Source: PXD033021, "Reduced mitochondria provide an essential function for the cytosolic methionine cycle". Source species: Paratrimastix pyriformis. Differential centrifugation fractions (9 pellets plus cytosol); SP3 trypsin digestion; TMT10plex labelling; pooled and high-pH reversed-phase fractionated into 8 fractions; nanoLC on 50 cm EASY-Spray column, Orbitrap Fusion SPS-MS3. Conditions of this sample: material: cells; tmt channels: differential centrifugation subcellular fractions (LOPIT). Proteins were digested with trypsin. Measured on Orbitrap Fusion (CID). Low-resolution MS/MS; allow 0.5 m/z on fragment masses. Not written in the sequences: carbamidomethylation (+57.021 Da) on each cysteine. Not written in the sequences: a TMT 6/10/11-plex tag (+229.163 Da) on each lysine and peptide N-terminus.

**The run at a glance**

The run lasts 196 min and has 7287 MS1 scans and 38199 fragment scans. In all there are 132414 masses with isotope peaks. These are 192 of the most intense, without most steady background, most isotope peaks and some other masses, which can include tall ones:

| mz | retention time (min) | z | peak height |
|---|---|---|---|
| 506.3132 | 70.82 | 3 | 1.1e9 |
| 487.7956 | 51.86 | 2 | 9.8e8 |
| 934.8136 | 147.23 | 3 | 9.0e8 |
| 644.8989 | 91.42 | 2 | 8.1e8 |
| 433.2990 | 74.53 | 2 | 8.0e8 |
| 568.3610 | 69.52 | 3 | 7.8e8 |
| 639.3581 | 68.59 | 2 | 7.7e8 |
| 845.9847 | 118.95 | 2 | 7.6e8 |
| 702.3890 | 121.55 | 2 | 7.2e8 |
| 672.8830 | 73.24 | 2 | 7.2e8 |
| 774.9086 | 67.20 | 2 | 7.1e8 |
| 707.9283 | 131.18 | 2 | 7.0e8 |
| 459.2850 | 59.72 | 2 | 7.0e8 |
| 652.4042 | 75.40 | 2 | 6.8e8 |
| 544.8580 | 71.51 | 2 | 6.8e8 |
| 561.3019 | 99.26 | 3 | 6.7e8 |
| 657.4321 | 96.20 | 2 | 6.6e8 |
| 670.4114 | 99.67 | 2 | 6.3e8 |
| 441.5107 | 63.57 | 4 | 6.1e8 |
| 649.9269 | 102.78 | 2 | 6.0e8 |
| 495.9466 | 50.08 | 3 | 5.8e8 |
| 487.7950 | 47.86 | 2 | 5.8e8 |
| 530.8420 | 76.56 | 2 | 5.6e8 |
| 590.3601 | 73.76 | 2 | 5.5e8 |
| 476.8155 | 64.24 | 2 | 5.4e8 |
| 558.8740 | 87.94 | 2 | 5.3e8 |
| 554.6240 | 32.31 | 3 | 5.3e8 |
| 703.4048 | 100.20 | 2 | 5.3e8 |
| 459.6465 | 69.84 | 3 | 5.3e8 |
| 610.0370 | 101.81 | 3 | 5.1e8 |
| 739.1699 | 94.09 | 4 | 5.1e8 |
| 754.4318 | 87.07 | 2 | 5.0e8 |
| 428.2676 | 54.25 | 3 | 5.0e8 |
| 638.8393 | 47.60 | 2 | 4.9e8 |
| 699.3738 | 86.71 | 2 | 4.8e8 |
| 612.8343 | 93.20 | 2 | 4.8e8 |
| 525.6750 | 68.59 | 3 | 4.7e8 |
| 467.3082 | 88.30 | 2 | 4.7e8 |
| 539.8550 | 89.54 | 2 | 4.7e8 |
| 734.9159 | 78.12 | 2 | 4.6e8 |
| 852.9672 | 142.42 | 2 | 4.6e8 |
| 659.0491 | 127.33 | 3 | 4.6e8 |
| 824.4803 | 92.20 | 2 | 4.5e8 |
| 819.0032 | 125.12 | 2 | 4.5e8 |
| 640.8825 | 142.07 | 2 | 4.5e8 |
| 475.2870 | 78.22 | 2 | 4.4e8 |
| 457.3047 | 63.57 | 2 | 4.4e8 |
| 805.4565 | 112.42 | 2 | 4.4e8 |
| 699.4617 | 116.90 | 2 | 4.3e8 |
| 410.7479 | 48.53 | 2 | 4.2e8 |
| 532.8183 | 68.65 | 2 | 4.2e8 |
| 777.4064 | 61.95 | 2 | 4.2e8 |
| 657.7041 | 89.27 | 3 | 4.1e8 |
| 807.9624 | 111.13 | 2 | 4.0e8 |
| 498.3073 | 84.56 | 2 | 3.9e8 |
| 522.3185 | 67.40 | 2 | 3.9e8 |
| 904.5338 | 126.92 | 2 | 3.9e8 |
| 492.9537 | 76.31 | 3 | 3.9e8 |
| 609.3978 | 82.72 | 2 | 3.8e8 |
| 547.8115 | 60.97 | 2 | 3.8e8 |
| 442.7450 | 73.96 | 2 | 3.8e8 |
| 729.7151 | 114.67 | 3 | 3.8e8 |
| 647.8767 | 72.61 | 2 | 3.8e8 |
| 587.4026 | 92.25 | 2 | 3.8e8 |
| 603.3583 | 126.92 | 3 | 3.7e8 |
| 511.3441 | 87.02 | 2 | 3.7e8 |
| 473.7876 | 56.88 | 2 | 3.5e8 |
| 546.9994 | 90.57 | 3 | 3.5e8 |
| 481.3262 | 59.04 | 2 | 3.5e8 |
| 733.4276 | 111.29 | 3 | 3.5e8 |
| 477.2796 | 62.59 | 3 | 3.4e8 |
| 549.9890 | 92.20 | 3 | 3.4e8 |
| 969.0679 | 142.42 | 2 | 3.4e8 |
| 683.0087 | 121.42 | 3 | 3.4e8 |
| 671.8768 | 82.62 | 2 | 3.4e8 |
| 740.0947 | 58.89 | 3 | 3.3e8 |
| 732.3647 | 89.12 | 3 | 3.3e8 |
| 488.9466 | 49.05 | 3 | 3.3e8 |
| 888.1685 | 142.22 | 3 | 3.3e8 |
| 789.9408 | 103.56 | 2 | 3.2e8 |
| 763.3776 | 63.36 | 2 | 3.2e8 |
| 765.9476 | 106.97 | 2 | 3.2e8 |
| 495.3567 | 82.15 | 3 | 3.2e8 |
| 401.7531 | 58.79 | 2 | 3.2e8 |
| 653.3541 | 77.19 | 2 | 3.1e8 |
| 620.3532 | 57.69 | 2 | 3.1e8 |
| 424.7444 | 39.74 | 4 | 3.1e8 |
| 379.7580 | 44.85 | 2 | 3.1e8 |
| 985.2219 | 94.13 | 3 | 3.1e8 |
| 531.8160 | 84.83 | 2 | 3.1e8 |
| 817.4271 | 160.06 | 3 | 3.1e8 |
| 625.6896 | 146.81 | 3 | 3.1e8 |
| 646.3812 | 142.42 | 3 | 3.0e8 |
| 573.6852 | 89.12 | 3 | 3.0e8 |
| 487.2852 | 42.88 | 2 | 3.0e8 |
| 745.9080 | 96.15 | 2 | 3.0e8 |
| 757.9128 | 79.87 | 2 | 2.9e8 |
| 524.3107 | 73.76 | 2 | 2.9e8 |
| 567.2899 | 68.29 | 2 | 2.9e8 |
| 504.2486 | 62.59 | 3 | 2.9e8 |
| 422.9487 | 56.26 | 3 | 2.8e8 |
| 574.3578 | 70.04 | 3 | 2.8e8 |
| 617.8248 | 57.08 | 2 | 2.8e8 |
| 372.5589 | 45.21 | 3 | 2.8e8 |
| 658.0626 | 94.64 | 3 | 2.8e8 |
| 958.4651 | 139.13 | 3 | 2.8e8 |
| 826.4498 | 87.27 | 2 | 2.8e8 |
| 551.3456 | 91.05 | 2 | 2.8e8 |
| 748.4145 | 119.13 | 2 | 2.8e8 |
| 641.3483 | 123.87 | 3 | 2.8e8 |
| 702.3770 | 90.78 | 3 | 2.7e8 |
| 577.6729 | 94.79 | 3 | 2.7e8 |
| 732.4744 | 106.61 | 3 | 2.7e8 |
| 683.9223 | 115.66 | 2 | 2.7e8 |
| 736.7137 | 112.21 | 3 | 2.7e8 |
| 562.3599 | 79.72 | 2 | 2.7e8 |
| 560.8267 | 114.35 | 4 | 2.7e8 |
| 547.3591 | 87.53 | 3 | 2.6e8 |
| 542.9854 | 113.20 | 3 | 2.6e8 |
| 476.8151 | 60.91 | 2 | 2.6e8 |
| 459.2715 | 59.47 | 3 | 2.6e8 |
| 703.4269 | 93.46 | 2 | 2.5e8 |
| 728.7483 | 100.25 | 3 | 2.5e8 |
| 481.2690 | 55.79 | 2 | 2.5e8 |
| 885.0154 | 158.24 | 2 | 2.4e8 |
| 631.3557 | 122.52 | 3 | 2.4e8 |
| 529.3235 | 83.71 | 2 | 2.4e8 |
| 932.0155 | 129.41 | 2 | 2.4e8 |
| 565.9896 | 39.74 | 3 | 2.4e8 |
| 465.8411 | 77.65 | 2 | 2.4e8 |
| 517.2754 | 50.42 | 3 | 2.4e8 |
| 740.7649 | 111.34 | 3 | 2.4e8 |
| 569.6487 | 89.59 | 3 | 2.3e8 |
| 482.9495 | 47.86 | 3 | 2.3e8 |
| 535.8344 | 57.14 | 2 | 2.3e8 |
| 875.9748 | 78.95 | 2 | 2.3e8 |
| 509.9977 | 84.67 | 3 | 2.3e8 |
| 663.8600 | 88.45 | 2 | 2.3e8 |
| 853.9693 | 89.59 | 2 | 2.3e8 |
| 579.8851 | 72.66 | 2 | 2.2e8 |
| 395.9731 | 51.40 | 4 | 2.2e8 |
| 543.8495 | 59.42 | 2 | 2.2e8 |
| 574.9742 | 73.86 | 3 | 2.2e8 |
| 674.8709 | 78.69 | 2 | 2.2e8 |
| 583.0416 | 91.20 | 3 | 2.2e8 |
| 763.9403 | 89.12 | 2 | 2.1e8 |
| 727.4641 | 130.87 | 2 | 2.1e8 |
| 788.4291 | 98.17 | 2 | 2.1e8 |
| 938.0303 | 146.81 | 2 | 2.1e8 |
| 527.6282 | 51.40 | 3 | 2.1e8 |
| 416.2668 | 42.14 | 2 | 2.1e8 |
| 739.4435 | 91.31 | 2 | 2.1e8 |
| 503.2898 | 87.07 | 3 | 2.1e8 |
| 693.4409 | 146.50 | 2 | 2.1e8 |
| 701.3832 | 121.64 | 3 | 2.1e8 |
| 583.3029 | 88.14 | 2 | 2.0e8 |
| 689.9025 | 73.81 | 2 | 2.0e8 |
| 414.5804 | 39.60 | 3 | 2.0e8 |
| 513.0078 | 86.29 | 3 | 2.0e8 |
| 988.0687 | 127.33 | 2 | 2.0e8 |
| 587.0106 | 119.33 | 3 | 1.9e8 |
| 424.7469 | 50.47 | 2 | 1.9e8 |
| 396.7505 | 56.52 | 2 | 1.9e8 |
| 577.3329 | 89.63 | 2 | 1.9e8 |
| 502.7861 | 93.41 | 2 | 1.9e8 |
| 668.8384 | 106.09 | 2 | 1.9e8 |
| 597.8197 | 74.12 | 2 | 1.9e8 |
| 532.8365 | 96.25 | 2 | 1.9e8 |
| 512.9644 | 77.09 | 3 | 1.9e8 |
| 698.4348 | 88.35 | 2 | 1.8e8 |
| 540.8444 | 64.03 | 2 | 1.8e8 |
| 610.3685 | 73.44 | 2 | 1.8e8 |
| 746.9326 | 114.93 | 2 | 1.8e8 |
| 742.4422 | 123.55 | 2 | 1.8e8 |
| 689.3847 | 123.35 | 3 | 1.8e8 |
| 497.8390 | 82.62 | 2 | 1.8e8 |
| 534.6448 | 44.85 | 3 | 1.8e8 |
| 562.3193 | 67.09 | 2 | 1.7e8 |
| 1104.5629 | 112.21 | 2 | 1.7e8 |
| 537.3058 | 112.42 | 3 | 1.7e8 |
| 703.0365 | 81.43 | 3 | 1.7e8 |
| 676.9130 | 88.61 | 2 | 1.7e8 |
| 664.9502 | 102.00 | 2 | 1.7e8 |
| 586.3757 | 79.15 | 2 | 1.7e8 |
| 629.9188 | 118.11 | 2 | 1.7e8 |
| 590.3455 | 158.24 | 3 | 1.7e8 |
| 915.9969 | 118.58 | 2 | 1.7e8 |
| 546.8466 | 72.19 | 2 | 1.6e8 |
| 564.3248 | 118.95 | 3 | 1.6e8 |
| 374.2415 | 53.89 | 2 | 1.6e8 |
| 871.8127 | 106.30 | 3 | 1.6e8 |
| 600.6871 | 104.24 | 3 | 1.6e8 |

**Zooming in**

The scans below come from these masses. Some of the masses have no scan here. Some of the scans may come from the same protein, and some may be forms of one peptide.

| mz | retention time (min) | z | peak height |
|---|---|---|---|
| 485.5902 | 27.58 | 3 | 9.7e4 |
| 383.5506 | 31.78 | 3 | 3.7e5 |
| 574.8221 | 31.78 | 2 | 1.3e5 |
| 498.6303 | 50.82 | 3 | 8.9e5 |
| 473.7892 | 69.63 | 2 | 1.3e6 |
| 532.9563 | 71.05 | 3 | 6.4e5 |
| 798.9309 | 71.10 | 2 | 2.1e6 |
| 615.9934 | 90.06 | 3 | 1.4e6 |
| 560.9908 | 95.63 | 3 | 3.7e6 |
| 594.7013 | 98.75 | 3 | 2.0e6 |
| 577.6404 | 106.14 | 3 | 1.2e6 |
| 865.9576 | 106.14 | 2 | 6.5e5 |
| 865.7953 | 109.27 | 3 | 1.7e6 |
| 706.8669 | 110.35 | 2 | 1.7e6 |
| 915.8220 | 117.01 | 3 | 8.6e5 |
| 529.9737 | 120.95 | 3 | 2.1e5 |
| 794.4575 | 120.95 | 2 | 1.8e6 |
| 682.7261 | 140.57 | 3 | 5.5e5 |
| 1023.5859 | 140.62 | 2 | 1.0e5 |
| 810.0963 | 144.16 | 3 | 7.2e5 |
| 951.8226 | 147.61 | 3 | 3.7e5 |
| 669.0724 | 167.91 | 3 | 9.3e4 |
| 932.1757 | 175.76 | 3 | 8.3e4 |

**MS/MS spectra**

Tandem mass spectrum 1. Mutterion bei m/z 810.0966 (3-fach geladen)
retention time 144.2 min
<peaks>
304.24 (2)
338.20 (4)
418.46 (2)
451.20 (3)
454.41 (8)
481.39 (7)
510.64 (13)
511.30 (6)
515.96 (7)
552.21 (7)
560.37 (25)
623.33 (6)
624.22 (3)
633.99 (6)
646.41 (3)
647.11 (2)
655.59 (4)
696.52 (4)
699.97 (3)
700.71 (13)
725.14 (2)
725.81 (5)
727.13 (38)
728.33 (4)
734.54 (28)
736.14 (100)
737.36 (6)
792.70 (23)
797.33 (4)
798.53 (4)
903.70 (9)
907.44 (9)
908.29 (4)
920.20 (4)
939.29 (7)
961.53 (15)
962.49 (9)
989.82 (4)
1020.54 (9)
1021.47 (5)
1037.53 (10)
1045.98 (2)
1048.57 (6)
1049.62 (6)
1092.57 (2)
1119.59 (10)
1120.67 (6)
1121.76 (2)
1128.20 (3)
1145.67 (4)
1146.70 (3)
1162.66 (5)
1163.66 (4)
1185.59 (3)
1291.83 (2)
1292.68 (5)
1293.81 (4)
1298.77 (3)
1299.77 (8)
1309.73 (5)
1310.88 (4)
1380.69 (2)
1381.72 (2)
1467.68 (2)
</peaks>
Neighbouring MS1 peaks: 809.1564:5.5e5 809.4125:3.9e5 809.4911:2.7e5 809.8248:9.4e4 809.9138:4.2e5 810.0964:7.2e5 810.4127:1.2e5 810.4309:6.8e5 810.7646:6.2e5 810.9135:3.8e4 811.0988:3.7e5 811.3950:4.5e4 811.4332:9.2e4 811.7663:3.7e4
Rank 1: TDFDQALVFNSPQIATLYR
How sure: almost certain, 99%
Also possible: nothing close
Interpreted peaks: 338.20 (y2), 451.20 (y3), 552.21 (y4), 623.33 (y5), 961.53 (y8), 481.39 (y8(2+)), 1048.57 (y9), 1162.66 (y10), 1309.73 (y11), 907.44 (b6), 454.41 (b6(2+)), 1020.54 (b7), 1119.59 (b8), 560.37 (b8(2+)), 633.99 (b9(2+)), 1380.69 (b10), 1467.68 (b11), 734.54 (b11(2+)), 903.70 (b14(2+)), 1292.68 (y11-NH3), 1037.53 (b17-H2O(2+) or b17-NH3(2+)), 624.22 (y5 13C), 908.29 (b6 13C), 962.49 (y8 13C), 1021.47 (b7 13C), 1120.67 (b8 13C), 1163.66 (y10 13C), 1293.81 (y11-NH3 13C), 1310.88 (y11 13C), 1381.72 (b10 13C)

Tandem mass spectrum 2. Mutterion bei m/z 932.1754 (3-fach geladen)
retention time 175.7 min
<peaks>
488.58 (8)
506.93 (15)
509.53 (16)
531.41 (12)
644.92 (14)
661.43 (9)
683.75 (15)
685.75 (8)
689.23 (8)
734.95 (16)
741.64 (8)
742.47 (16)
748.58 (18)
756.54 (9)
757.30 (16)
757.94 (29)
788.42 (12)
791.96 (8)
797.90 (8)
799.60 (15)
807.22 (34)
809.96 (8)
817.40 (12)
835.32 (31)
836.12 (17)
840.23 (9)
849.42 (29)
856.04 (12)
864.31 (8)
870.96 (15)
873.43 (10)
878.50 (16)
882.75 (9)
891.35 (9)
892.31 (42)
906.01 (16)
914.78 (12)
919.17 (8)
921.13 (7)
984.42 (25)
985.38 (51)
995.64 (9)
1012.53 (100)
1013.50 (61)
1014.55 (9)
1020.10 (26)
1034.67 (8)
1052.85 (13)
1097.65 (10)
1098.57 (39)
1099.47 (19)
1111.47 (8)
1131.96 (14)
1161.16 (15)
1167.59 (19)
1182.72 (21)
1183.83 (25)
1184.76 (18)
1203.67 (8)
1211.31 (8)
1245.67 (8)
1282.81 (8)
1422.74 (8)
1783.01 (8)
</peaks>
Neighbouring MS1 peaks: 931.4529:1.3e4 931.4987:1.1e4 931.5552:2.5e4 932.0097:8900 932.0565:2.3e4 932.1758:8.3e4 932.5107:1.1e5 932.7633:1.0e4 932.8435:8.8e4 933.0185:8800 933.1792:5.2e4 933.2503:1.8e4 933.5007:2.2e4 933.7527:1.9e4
Rank 1: DWPQDINPNGFVGLPVSIQSLLR
How sure: highly likely, 90%
Also possible: nothing close
Interpreted peaks: 1012.53 (y9), 506.93 (y9(2+)), 1182.72 (y11), 849.42 (y16(2+)), 906.01 (y17(2+)), 1020.10 (y19(2+)), 531.41 (b2), 756.54 (b4), 984.42 (b6), 1098.57 (b7), 757.30 (b11(2+)), 807.22 (b12(2+)), 835.32 (b13(2+)), 1783.01 (b14), 892.31 (b14(2+)), 995.64 (y9-NH3), 748.58 (b11-H2O(2+)), 797.90 (b12-H2O(2+)), 1167.59 (a8), 1013.50 (y9 13C), 1099.47 (b7 13C)

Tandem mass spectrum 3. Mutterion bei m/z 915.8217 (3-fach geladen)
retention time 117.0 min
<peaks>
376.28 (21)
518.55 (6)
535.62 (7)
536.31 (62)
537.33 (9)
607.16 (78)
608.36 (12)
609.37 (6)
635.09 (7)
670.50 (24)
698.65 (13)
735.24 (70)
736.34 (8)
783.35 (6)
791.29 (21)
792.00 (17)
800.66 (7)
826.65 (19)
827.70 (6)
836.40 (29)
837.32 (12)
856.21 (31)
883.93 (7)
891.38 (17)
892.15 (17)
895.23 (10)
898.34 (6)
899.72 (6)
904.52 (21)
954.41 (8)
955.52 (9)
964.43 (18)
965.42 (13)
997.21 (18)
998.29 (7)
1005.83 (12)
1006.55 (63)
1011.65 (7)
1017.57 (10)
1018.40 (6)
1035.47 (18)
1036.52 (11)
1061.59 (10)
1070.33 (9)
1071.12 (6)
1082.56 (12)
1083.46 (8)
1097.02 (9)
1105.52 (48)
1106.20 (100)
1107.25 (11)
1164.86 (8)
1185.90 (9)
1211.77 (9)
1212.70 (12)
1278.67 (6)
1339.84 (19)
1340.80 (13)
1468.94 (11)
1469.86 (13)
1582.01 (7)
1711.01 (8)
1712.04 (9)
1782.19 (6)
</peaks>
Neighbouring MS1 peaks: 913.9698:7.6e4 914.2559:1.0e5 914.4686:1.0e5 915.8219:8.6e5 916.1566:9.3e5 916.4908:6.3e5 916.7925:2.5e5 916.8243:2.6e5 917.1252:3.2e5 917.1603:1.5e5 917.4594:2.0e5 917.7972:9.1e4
Rank 1: LELLQQQEGAELEAQTQACK
How sure: almost certain, 99%
Also possible: nothing close
Interpreted peaks: 376.28 (y1), 536.31 (y2), 607.16 (y3), 735.24 (y4), 836.40 (y5), 964.43 (y6), 1035.47 (y7), 518.55 (y7(2+)), 698.65 (b4), 826.65 (b5), 954.41 (b6), 1082.56 (b7), 1211.77 (b8), 1339.84 (b10), 1468.94 (b11), 1582.01 (b12), 791.29 (b12(2+)), 1711.01 (b13), 856.21 (b13(2+)), 891.38 (b14(2+)), 955.52 (b15(2+)), 1005.83 (b16(2+)), 1070.33 (b17(2+)), 1105.52 (b18(2+)), 1185.90 (b19(2+)), 1017.57 (y7-H2O), 997.21 (b16-H2O(2+)), 670.50 (b10(2+) or a4), 537.33 (y2 13C), 608.36 (y3 13C), 736.34 (y4 13C), 827.70 (b5 13C), 837.32 (y5 13C), 965.42 (y6 13C), 1036.52 (y7 13C), 1083.46 (b7 13C), 1340.80 (b10 13C), 1712.04 (b13 13C)

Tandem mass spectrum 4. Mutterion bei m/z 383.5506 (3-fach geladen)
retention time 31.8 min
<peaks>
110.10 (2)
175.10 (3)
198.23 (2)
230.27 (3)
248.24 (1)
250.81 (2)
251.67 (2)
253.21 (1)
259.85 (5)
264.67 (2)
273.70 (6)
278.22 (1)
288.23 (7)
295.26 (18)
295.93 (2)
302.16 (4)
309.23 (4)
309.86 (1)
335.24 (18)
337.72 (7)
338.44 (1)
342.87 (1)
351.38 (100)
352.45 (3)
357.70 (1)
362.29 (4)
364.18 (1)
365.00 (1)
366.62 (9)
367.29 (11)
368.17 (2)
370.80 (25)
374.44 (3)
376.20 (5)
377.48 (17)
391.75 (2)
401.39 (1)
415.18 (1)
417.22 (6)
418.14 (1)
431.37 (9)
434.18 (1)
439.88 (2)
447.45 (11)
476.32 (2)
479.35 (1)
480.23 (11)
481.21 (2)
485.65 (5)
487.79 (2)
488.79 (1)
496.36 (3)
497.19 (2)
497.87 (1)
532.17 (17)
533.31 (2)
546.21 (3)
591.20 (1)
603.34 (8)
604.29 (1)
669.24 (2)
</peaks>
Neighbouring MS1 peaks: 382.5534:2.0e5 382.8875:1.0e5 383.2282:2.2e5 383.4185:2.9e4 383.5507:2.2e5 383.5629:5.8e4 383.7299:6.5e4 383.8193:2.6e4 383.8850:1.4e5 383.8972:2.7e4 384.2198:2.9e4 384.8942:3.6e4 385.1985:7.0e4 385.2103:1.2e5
Rank 1: HLHDELR
How sure: highly likely, 95%
Also possible: nothing close
Interpreted peaks: 175.10 (y1), 288.23 (y2), 417.22 (y3), 532.17 (y4), 335.24 (y5(2+)), 367.29 (b1), 480.23 (b2), 309.23 (b3(2+)), 366.62 (b4(2+)), 431.37 (b5(2+)), 377.48 (precursor-H2O(3+)), 368.17 (b1 13C), 418.14 (y3 13C), 481.21 (b2 13C), 533.31 (y4 13C)

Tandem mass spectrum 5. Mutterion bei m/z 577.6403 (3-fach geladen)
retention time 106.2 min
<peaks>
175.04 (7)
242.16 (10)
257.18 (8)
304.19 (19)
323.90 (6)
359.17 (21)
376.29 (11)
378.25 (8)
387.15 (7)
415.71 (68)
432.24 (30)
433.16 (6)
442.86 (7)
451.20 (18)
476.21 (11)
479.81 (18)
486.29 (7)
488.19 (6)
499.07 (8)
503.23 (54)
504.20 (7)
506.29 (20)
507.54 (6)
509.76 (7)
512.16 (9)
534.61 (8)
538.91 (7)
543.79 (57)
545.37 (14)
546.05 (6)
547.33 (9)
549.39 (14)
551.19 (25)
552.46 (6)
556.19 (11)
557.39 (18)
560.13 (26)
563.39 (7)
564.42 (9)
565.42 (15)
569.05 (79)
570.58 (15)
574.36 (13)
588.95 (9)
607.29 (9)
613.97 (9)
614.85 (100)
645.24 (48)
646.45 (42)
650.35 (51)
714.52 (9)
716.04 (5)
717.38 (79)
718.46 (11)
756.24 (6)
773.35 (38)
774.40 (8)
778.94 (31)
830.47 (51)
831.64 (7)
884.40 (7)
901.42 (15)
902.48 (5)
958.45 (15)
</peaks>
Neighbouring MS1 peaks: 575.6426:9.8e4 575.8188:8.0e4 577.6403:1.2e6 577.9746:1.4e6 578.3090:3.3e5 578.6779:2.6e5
Rank 1: DMVAALQQAAAQER
How sure: almost certain, 99%
Also possible: nothing close
Interpreted peaks: 175.04 (y1), 304.19 (y2), 432.24 (y3), 503.23 (y4), 574.36 (y5), 645.24 (y6), 773.35 (y7), 387.15 (y7(2+)), 901.42 (y8), 451.20 (y8(2+)), 476.21 (b2), 717.38 (b5), 359.17 (b5(2+)), 830.47 (b6), 415.71 (b6(2+)), 958.45 (b7), 479.81 (b7(2+)), 614.85 (b10(2+)), 650.35 (b11(2+)), 714.52 (b12(2+)), 778.94 (b13(2+)), 486.29 (y4-NH3), 556.19 (y5-H2O), 378.25 (y7-H2O(2+)), 884.40 (y8-NH3), 547.33 (a3), 433.16 (y3 13C), 504.20 (y4 13C), 718.46 (b5 13C), 774.40 (y7 13C), 831.64 (b6 13C), 902.48 (y8 13C)

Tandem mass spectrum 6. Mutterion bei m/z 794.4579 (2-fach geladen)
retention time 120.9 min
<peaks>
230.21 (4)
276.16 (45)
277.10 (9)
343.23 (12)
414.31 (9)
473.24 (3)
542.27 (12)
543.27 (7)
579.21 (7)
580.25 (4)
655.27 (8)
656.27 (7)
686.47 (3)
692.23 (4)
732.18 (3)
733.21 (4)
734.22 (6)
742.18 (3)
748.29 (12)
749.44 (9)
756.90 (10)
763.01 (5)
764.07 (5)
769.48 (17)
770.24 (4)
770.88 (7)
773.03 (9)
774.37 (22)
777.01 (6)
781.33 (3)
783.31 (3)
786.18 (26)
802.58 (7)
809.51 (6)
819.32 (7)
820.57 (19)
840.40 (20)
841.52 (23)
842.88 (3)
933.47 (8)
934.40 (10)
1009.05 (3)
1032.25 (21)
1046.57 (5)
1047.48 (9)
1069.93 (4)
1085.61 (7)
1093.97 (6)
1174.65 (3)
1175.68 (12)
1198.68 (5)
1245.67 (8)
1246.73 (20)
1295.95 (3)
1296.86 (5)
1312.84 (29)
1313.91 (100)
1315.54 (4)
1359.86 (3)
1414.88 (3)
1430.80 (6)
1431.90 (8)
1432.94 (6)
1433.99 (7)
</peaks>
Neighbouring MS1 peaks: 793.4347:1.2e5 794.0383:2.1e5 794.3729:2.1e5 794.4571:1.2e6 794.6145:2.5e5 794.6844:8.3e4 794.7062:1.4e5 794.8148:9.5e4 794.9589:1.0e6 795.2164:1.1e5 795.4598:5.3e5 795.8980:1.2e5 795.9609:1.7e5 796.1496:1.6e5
Rank 1: LAQLNAPFLDTR
How sure: almost certain, 99%
Also possible: nothing close
Interpreted peaks: 276.16 (y2), 748.29 (y6), 819.32 (y7), 933.47 (y8), 1046.57 (y9), 1174.65 (y10), 1245.67 (y11), 343.23 (b1), 414.31 (b2), 542.27 (b3), 655.27 (b4), 769.48 (b5), 840.40 (b6), 1312.84 (b10)

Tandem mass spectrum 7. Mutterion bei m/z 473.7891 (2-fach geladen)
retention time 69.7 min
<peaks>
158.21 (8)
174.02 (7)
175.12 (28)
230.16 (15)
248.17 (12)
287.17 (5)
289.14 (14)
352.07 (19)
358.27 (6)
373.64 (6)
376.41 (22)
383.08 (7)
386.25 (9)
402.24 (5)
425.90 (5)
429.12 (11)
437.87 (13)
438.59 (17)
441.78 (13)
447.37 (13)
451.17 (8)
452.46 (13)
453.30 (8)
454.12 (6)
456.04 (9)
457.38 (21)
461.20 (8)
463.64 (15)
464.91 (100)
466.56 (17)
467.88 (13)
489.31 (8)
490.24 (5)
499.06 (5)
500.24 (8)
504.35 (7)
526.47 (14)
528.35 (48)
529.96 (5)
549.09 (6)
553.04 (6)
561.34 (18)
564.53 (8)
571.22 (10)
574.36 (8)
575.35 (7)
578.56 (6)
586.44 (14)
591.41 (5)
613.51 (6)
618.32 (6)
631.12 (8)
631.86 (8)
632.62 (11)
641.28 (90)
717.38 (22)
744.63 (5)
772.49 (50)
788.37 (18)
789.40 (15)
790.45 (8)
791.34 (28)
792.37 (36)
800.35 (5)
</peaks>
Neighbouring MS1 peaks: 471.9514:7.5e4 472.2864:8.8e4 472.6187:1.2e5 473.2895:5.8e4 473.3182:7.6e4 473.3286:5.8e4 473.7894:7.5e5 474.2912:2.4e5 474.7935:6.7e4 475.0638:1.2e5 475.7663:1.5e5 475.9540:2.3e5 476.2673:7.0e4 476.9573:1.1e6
Rank 1: GVAALMR
How sure: highly likely, 85%
Also possible: something unlisted [less likely, 15%]
Interpreted peaks: 175.12 (y1), 561.34 (y5), 287.17 (b1), 386.25 (b2), 457.38 (b3), 528.35 (b4), 641.28 (b5), 772.49 (b6), 289.14 (y2-NH3), 402.24 (y3-NH3), 358.27 (a2), 613.51 (a5), 464.91 (precursor-H2O(2+))

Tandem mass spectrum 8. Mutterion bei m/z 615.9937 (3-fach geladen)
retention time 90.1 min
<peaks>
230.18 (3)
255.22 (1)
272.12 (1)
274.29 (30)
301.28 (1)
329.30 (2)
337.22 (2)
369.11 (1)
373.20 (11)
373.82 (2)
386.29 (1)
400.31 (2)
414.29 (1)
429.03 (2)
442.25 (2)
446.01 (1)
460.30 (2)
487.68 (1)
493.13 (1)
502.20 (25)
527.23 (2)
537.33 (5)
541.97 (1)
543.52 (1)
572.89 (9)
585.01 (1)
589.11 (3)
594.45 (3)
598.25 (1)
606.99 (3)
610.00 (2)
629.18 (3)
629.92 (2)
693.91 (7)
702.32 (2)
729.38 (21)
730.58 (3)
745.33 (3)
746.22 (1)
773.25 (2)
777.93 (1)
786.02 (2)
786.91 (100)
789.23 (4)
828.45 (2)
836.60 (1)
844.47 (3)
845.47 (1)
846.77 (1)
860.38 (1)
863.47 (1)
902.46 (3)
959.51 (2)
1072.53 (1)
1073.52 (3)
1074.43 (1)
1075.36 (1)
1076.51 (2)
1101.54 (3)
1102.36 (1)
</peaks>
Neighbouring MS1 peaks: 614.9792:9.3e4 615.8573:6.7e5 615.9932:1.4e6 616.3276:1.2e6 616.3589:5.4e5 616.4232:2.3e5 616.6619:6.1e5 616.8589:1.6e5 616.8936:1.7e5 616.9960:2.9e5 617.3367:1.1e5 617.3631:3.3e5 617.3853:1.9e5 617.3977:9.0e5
Rank 1: RPFDGAEAALEADVR
How sure: almost certain, 99%
Also possible: nothing close
Interpreted peaks: 274.29 (y2), 460.30 (y4), 589.11 (y5), 702.32 (y6), 844.47 (y8), 1101.54 (y11), 745.33 (b4), 373.20 (b4(2+)), 502.20 (b7(2+)), 1073.52 (b8), 537.33 (b8(2+)), 572.89 (b9(2+)), 629.18 (b10(2+)), 693.91 (b11(2+)), 729.38 (b12(2+)), 786.91 (b13(2+)), 610.00 (precursor-H2O(3+)), 746.22 (b4 13C), 845.47 (y8 13C), 1074.43 (b8 13C), 1102.36 (y11 13C)

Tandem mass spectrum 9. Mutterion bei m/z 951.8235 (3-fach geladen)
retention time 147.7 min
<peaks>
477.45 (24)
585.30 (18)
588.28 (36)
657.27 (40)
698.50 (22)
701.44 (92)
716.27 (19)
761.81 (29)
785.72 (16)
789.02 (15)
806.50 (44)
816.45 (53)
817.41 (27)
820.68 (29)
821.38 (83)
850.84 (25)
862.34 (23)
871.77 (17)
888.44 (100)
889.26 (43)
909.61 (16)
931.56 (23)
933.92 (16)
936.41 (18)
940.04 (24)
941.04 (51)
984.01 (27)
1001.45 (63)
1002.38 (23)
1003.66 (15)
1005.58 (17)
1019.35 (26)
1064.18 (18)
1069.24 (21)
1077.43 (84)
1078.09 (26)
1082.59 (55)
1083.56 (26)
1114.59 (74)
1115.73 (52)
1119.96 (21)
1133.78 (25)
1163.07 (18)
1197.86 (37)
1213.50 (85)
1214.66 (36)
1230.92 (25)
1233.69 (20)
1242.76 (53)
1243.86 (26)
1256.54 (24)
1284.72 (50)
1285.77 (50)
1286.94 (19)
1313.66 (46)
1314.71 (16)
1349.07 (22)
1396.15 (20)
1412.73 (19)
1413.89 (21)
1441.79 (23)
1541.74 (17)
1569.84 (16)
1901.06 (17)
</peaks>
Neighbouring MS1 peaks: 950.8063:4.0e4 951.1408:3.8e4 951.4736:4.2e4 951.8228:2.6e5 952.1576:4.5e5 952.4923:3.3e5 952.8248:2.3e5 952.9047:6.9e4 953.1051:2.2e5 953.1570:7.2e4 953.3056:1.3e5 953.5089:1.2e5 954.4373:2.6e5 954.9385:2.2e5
Rank 1: LNQMGDLLQAQQAMEHDLGAALTR
How sure: almost certain, 99%
Also possible: nothing close
Interpreted peaks: 588.28 (y6), 701.44 (y7), 816.45 (y8), 477.45 (y9(2+)), 1082.59 (y10), 1213.50 (y11), 1284.72 (y12), 1412.73 (y13), 806.50 (y15(2+)), 984.01 (y18(2+)), 1256.54 (y23(2+)), 585.30 (b3), 716.27 (b4), 888.44 (b6), 1001.45 (b7), 1114.59 (b8), 1242.76 (b9), 1313.66 (b10), 1441.79 (b11), 1569.84 (b12), 785.72 (b12(2+)), 821.38 (b13(2+)), 1901.06 (b15), 1019.35 (b16(2+)), 1077.43 (b17(2+)), 1133.78 (b18(2+)), 1197.86 (b20(2+)), 936.41 (y9-NH3), 817.41 (y8 13C), 889.26 (b6 13C), 1002.38 (b7 13C), 1083.56 (y10 13C), 1115.73 (b8 13C), 1214.66 (y11 13C), 1243.86 (b9 13C), 1285.77 (y12 13C), 1314.71 (b10 13C)

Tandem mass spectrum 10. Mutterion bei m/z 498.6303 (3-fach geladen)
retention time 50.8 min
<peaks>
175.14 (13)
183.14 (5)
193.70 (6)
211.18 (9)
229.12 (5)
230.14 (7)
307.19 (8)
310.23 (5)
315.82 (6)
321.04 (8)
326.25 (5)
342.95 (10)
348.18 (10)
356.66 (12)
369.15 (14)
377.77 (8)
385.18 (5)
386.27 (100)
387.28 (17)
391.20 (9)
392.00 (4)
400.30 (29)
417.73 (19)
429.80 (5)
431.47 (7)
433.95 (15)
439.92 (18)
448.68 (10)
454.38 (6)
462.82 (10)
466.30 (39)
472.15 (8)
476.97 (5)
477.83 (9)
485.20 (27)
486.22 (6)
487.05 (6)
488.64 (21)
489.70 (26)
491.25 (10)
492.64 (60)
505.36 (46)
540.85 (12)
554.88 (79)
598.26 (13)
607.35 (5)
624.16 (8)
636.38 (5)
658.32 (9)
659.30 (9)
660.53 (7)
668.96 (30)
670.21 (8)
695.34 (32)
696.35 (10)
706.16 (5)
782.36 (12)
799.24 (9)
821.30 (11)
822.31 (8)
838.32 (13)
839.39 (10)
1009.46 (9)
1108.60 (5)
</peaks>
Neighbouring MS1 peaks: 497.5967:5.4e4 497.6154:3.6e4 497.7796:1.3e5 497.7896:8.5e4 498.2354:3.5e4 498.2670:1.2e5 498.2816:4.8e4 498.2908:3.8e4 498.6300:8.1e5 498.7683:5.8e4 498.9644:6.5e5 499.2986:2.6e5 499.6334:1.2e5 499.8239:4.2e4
Rank 1: RPSAASPLVPGGR
How sure: almost certain, 99%
Also possible: nothing close
Interpreted peaks: 175.14 (y1), 485.20 (y5), 598.26 (y6), 695.34 (y7), 348.18 (y7(2+)), 782.36 (y8), 462.82 (y10(2+)), 321.04 (b4(2+)), 356.66 (b5(2+)), 400.30 (b6(2+)), 448.68 (b7(2+)), 1009.46 (b8), 505.36 (b8(2+)), 369.15 (y4-NH3), 466.30 (b2-NH3), 391.20 (b6-H2O(2+)), 439.92 (b7-H2O(2+)), 386.27 (b1 or y4), 554.88 (y12(2+) or b9(2+)), 492.64 (precursor-H2O(3+)), 486.22 (y5 13C), 696.35 (y7 13C)

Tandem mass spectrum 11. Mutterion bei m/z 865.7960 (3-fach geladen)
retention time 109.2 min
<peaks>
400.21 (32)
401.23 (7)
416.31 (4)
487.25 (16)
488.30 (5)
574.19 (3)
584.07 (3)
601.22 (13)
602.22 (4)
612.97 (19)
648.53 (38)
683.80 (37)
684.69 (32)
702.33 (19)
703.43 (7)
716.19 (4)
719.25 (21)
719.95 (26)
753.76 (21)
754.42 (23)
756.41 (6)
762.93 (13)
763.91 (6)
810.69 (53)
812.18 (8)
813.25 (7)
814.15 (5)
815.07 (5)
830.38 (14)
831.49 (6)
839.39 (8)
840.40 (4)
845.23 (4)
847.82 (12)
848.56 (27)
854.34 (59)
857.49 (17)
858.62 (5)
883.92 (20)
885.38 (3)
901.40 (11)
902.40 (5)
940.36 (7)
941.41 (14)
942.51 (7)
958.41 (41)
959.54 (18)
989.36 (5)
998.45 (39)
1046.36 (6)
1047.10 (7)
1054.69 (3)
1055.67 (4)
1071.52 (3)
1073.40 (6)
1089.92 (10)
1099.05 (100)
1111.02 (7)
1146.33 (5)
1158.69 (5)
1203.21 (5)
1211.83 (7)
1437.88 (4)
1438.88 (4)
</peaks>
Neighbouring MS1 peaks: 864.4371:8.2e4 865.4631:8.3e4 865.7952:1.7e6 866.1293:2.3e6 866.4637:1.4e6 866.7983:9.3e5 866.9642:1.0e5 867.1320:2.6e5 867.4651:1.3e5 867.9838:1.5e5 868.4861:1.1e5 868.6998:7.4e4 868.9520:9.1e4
Rank 1: LADGGLTPAQAAAASLGAQTNSPGAR
How sure: highly likely, 90%
Also possible: nothing close
Interpreted peaks: 400.21 (y4), 487.25 (y5), 601.22 (y6), 702.33 (y7), 830.38 (y8), 901.40 (y9), 958.41 (y10), 1071.52 (y11), 1158.69 (y12), 756.41 (b6), 857.49 (b7), 612.97 (b11(2+)), 648.53 (b12(2+)), 683.80 (b13(2+)), 1437.88 (b14), 719.25 (b14(2+)), 762.93 (b15(2+)), 847.82 (b17(2+)), 883.92 (b18(2+)), 998.45 (b20(2+)), 1099.05 (b22(2+)), 940.36 (y10-H2O), 941.41 (y10-NH3), 810.69 (b16-H2O(2+)), 401.23 (y4 13C), 488.30 (y5 13C), 602.22 (y6 13C), 703.43 (y7 13C), 831.49 (y8 13C), 858.62 (b7 13C), 902.40 (y9 13C), 942.51 (y10-NH3 13C), 959.54 (y10 13C), 1438.88 (b14 13C)

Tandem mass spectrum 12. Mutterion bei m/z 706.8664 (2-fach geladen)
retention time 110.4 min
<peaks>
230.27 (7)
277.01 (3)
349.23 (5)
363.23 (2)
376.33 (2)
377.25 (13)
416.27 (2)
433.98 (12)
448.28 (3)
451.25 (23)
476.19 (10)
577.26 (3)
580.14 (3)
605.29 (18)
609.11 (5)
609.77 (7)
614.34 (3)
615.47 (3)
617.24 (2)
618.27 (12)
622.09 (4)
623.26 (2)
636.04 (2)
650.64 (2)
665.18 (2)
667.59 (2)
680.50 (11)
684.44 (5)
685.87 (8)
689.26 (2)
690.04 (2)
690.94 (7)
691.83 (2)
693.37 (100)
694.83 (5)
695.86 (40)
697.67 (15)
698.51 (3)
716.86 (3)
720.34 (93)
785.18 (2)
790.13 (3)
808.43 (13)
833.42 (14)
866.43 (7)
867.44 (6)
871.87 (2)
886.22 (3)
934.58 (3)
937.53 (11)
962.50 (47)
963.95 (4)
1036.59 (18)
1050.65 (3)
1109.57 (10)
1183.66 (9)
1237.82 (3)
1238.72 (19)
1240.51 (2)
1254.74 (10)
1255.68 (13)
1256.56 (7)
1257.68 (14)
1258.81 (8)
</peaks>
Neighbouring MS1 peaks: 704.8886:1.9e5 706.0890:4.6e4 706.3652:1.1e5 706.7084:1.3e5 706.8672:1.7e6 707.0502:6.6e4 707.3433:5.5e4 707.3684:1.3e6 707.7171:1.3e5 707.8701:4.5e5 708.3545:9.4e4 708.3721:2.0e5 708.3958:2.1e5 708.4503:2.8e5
Rank 1: FVEDLEFER
How sure: almost certain, 99%
Also possible: nothing close
Interpreted peaks: 451.25 (y3), 580.14 (y4), 693.37 (y5), 808.43 (y6), 937.53 (y7), 1036.59 (y8), 377.25 (b1), 476.19 (b2), 605.29 (b3), 720.34 (b4), 833.42 (b5), 962.50 (b6), 1109.57 (b7), 1238.72 (b8), 349.23 (a1), 448.28 (a2), 934.58 (a6), 697.67 (precursor-H2O(2+))

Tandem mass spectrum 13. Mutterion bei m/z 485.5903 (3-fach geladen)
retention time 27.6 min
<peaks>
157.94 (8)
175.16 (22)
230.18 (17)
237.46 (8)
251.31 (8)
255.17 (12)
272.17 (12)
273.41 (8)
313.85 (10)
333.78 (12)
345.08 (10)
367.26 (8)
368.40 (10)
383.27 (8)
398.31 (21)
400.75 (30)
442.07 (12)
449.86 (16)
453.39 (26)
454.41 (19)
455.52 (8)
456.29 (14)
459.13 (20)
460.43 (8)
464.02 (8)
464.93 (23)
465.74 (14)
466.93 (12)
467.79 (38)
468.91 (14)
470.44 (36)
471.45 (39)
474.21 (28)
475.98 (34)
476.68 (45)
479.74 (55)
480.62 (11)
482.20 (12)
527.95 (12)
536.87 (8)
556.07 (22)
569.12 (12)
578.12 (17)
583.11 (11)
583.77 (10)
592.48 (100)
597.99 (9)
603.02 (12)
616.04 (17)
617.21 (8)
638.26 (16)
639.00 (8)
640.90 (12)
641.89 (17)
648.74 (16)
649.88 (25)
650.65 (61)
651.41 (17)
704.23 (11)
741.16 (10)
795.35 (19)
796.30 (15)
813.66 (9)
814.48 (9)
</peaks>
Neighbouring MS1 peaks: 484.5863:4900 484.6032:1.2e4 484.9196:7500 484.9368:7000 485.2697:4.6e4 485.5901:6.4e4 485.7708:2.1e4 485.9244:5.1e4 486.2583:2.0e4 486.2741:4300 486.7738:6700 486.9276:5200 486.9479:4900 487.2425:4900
Rank 1: DRPGPSESQPR
How sure: highly likely, 95%
Also possible: nothing close
Interpreted peaks: 175.16 (y1), 272.17 (y2), 400.75 (y7(2+)), 556.07 (y10(2+)), 345.08 (b1), 251.31 (b2(2+)), 592.48 (b9(2+)), 640.90 (b10(2+)), 157.94 (y1-NH3), 255.17 (y2-NH3), 475.98 (b7-H2O(2+)), 479.74 (precursor-H2O(3+))

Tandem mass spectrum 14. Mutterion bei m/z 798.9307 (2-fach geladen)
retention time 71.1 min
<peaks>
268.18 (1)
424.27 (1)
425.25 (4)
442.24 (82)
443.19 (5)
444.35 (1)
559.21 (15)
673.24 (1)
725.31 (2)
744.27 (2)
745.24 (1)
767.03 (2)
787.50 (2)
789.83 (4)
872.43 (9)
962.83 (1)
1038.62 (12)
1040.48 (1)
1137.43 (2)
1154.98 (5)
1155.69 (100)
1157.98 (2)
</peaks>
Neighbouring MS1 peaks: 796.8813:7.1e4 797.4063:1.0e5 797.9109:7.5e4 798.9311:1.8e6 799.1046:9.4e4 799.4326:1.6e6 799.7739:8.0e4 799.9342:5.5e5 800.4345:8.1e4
Rank 1: TLDGGAQPADPGLR
How sure: almost certain, 99%
Also possible: nothing close
Interpreted peaks: 442.24 (y4), 725.31 (y7), 1038.62 (y11), 559.21 (b3), 872.43 (b7), 1040.48 (b9), 1155.69 (b10), 425.25 (y4-NH3), 789.83 (precursor-H2O(2+)), 443.19 (y4 13C)

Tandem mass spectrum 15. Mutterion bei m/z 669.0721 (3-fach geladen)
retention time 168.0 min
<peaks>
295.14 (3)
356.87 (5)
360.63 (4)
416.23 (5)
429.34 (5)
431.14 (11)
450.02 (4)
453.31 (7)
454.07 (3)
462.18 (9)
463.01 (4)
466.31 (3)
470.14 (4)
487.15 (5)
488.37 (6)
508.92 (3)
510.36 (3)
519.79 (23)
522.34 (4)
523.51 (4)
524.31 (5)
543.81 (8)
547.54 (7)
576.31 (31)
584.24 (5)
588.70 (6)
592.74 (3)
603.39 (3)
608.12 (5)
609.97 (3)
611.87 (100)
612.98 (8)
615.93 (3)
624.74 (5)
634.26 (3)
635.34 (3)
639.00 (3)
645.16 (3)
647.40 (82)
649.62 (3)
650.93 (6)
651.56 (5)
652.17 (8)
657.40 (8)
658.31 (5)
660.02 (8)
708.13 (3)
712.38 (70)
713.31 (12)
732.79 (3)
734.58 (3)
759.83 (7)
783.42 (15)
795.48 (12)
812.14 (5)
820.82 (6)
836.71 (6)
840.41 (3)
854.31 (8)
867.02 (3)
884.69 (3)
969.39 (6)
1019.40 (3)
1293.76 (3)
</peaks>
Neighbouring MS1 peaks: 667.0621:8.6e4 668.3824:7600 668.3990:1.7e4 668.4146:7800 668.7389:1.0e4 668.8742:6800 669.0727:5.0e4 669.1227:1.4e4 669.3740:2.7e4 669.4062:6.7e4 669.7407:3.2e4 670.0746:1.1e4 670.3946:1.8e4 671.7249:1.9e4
Rank 1: VGLALELLLAAPAGAPSGR
How sure: highly likely, 90%
Also possible: nothing close
Interpreted peaks: 416.23 (y4), 487.15 (y5), 712.38 (y8), 783.42 (y9), 854.31 (y10), 519.79 (b8(2+)), 576.31 (b9(2+)), 611.87 (b10(2+)), 1293.76 (b11), 647.40 (b11(2+)), 795.48 (b15(2+)), 470.14 (y5-NH3), 713.31 (y8 13C)

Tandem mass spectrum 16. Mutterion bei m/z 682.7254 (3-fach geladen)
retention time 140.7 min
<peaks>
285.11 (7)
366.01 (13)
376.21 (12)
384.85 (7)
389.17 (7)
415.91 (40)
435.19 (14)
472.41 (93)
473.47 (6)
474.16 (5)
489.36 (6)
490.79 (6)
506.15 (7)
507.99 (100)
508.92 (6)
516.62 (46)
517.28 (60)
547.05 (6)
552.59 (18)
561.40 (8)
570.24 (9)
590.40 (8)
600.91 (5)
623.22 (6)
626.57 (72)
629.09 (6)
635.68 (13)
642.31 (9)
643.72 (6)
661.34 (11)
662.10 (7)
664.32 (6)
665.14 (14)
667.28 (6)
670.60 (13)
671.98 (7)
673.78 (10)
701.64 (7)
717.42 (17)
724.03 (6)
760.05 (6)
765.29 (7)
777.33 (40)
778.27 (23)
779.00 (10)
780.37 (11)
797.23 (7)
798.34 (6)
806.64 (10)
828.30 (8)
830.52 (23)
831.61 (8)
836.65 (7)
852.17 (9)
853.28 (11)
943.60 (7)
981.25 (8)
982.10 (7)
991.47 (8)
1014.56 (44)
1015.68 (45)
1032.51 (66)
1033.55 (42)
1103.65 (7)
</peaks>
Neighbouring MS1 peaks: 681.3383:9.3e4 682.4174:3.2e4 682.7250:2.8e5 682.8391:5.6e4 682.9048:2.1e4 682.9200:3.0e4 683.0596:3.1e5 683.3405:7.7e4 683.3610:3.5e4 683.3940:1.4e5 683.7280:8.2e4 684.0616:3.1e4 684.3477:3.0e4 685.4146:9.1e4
Rank 1: LGVAFLLAPSAPSSAPYR
How sure: almost certain, 99%
Also possible: nothing close
Interpreted peaks: 435.19 (y3), 506.15 (y4), 777.33 (y7), 389.17 (y7(2+)), 1032.51 (y10), 516.62 (y10(2+)), 1103.65 (y11), 552.59 (y11(2+)), 665.14 (y13(2+)), 570.24 (b4), 717.42 (b5), 830.52 (b6), 415.91 (b6(2+)), 943.60 (b7), 472.41 (b7(2+)), 1014.56 (b8), 635.68 (b11(2+)), 806.64 (b15(2+)), 626.57 (b11-H2O(2+)), 507.99 (b8(2+) or y10-H2O(2+)), 778.27 (y7 13C), 831.61 (b6 13C), 1033.55 (y10 13C)

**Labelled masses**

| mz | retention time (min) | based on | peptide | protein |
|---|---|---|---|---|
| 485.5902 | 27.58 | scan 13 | DRPGPSESQPR | 3'-5' exonuclease domain-containing protein (A0ABQ8UNW7) |
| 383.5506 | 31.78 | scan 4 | HLHDELR | Cilia- and flagella-associated protein 44 (A0ABQ8UVC0) |
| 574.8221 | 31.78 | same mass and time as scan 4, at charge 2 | HLHDELR | Cilia- and flagella-associated protein 44 (A0ABQ8UVC0) |
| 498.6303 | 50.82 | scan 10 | RPSAASPLVPGGR | Cilia- and flagella-associated protein 44 (A0ABQ8UVC0) |
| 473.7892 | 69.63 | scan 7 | GVAALMR | 3'-5' exonuclease domain-containing protein (A0ABQ8UNW7) |
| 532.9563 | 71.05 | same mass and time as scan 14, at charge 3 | TLDGGAQPADPGLR | 3'-5' exonuclease domain-containing protein (A0ABQ8UNW7) |
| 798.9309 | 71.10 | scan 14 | TLDGGAQPADPGLR | 3'-5' exonuclease domain-containing protein (A0ABQ8UNW7) |
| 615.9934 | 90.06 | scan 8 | RPFDGAEAALEADVR | 3'-5' exonuclease domain-containing protein (A0ABQ8UNW7) |
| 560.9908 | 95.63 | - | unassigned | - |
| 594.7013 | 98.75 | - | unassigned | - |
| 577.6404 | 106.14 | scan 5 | DMVAALQQAAAQER | 3'-5' exonuclease domain-containing protein (A0ABQ8UNW7) |
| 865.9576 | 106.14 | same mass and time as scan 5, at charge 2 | DMVAALQQAAAQER | 3'-5' exonuclease domain-containing protein (A0ABQ8UNW7) |
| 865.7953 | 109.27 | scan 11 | LADGGLTPAQAAAASLGAQTNSPGAR | 3'-5' exonuclease domain-containing protein (A0ABQ8UNW7) |
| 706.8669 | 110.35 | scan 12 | FVEDLEFER | Cilia- and flagella-associated protein 44 (A0ABQ8UVC0) |
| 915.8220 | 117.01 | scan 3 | LELLQQQEGAELEAQTQACK | Cilia- and flagella-associated protein 44 (A0ABQ8UVC0) |
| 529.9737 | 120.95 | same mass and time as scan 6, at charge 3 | LAQLNAPFLDTR | Cilia- and flagella-associated protein 44 (A0ABQ8UVC0) |
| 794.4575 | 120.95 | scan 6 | LAQLNAPFLDTR | Cilia- and flagella-associated protein 44 (A0ABQ8UVC0) |
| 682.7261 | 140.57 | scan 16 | LGVAFLLAPSAPSSAPYR | 3'-5' exonuclease domain-containing protein (A0ABQ8UNW7) |
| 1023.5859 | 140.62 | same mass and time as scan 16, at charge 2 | LGVAFLLAPSAPSSAPYR | 3'-5' exonuclease domain-containing protein (A0ABQ8UNW7) |
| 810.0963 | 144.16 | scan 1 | TDFDQALVFNSPQIATLYR | Cilia- and flagella-associated protein 44 (A0ABQ8UVC0) |
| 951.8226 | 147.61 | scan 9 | LNQMGDLLQAQQAMEHDLGAALTR | Cilia- and flagella-associated protein 44 (A0ABQ8UVC0) |
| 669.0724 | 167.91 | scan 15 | VGLALELLLAAPAGAPSGR | 3'-5' exonuclease domain-containing protein (A0ABQ8UNW7) |
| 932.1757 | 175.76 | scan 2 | DWPQDINPNGFVGLPVSIQSLLR | Cilia- and flagella-associated protein 44 (A0ABQ8UVC0) |

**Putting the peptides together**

- Scans 1, 2, 3, 4, 6, 9, 10 and 12: 8 peptides of Cilia- and flagella-associated protein 44 (PAPYR_294, A0ABQ8UVC0). These scans cover residues 1584-1606, 1766-1772, 1987-1995, 2696-2707, 2821-2833, 2857-2875, 2956-2975 and 2989-3012 of its 3210 residues.
- Scans 5, 7, 8, 11, 13, 14, 15 and 16: 8 peptides of 3'-5' exonuclease domain-containing protein (PAPYR_2681, A0ABQ8UNW7). These scans cover residues 105-123, 395-401, 567-577, 586-600, 1424-1441, 1644-1657, 1663-1688 and 2468-2481 of its 2541 residues.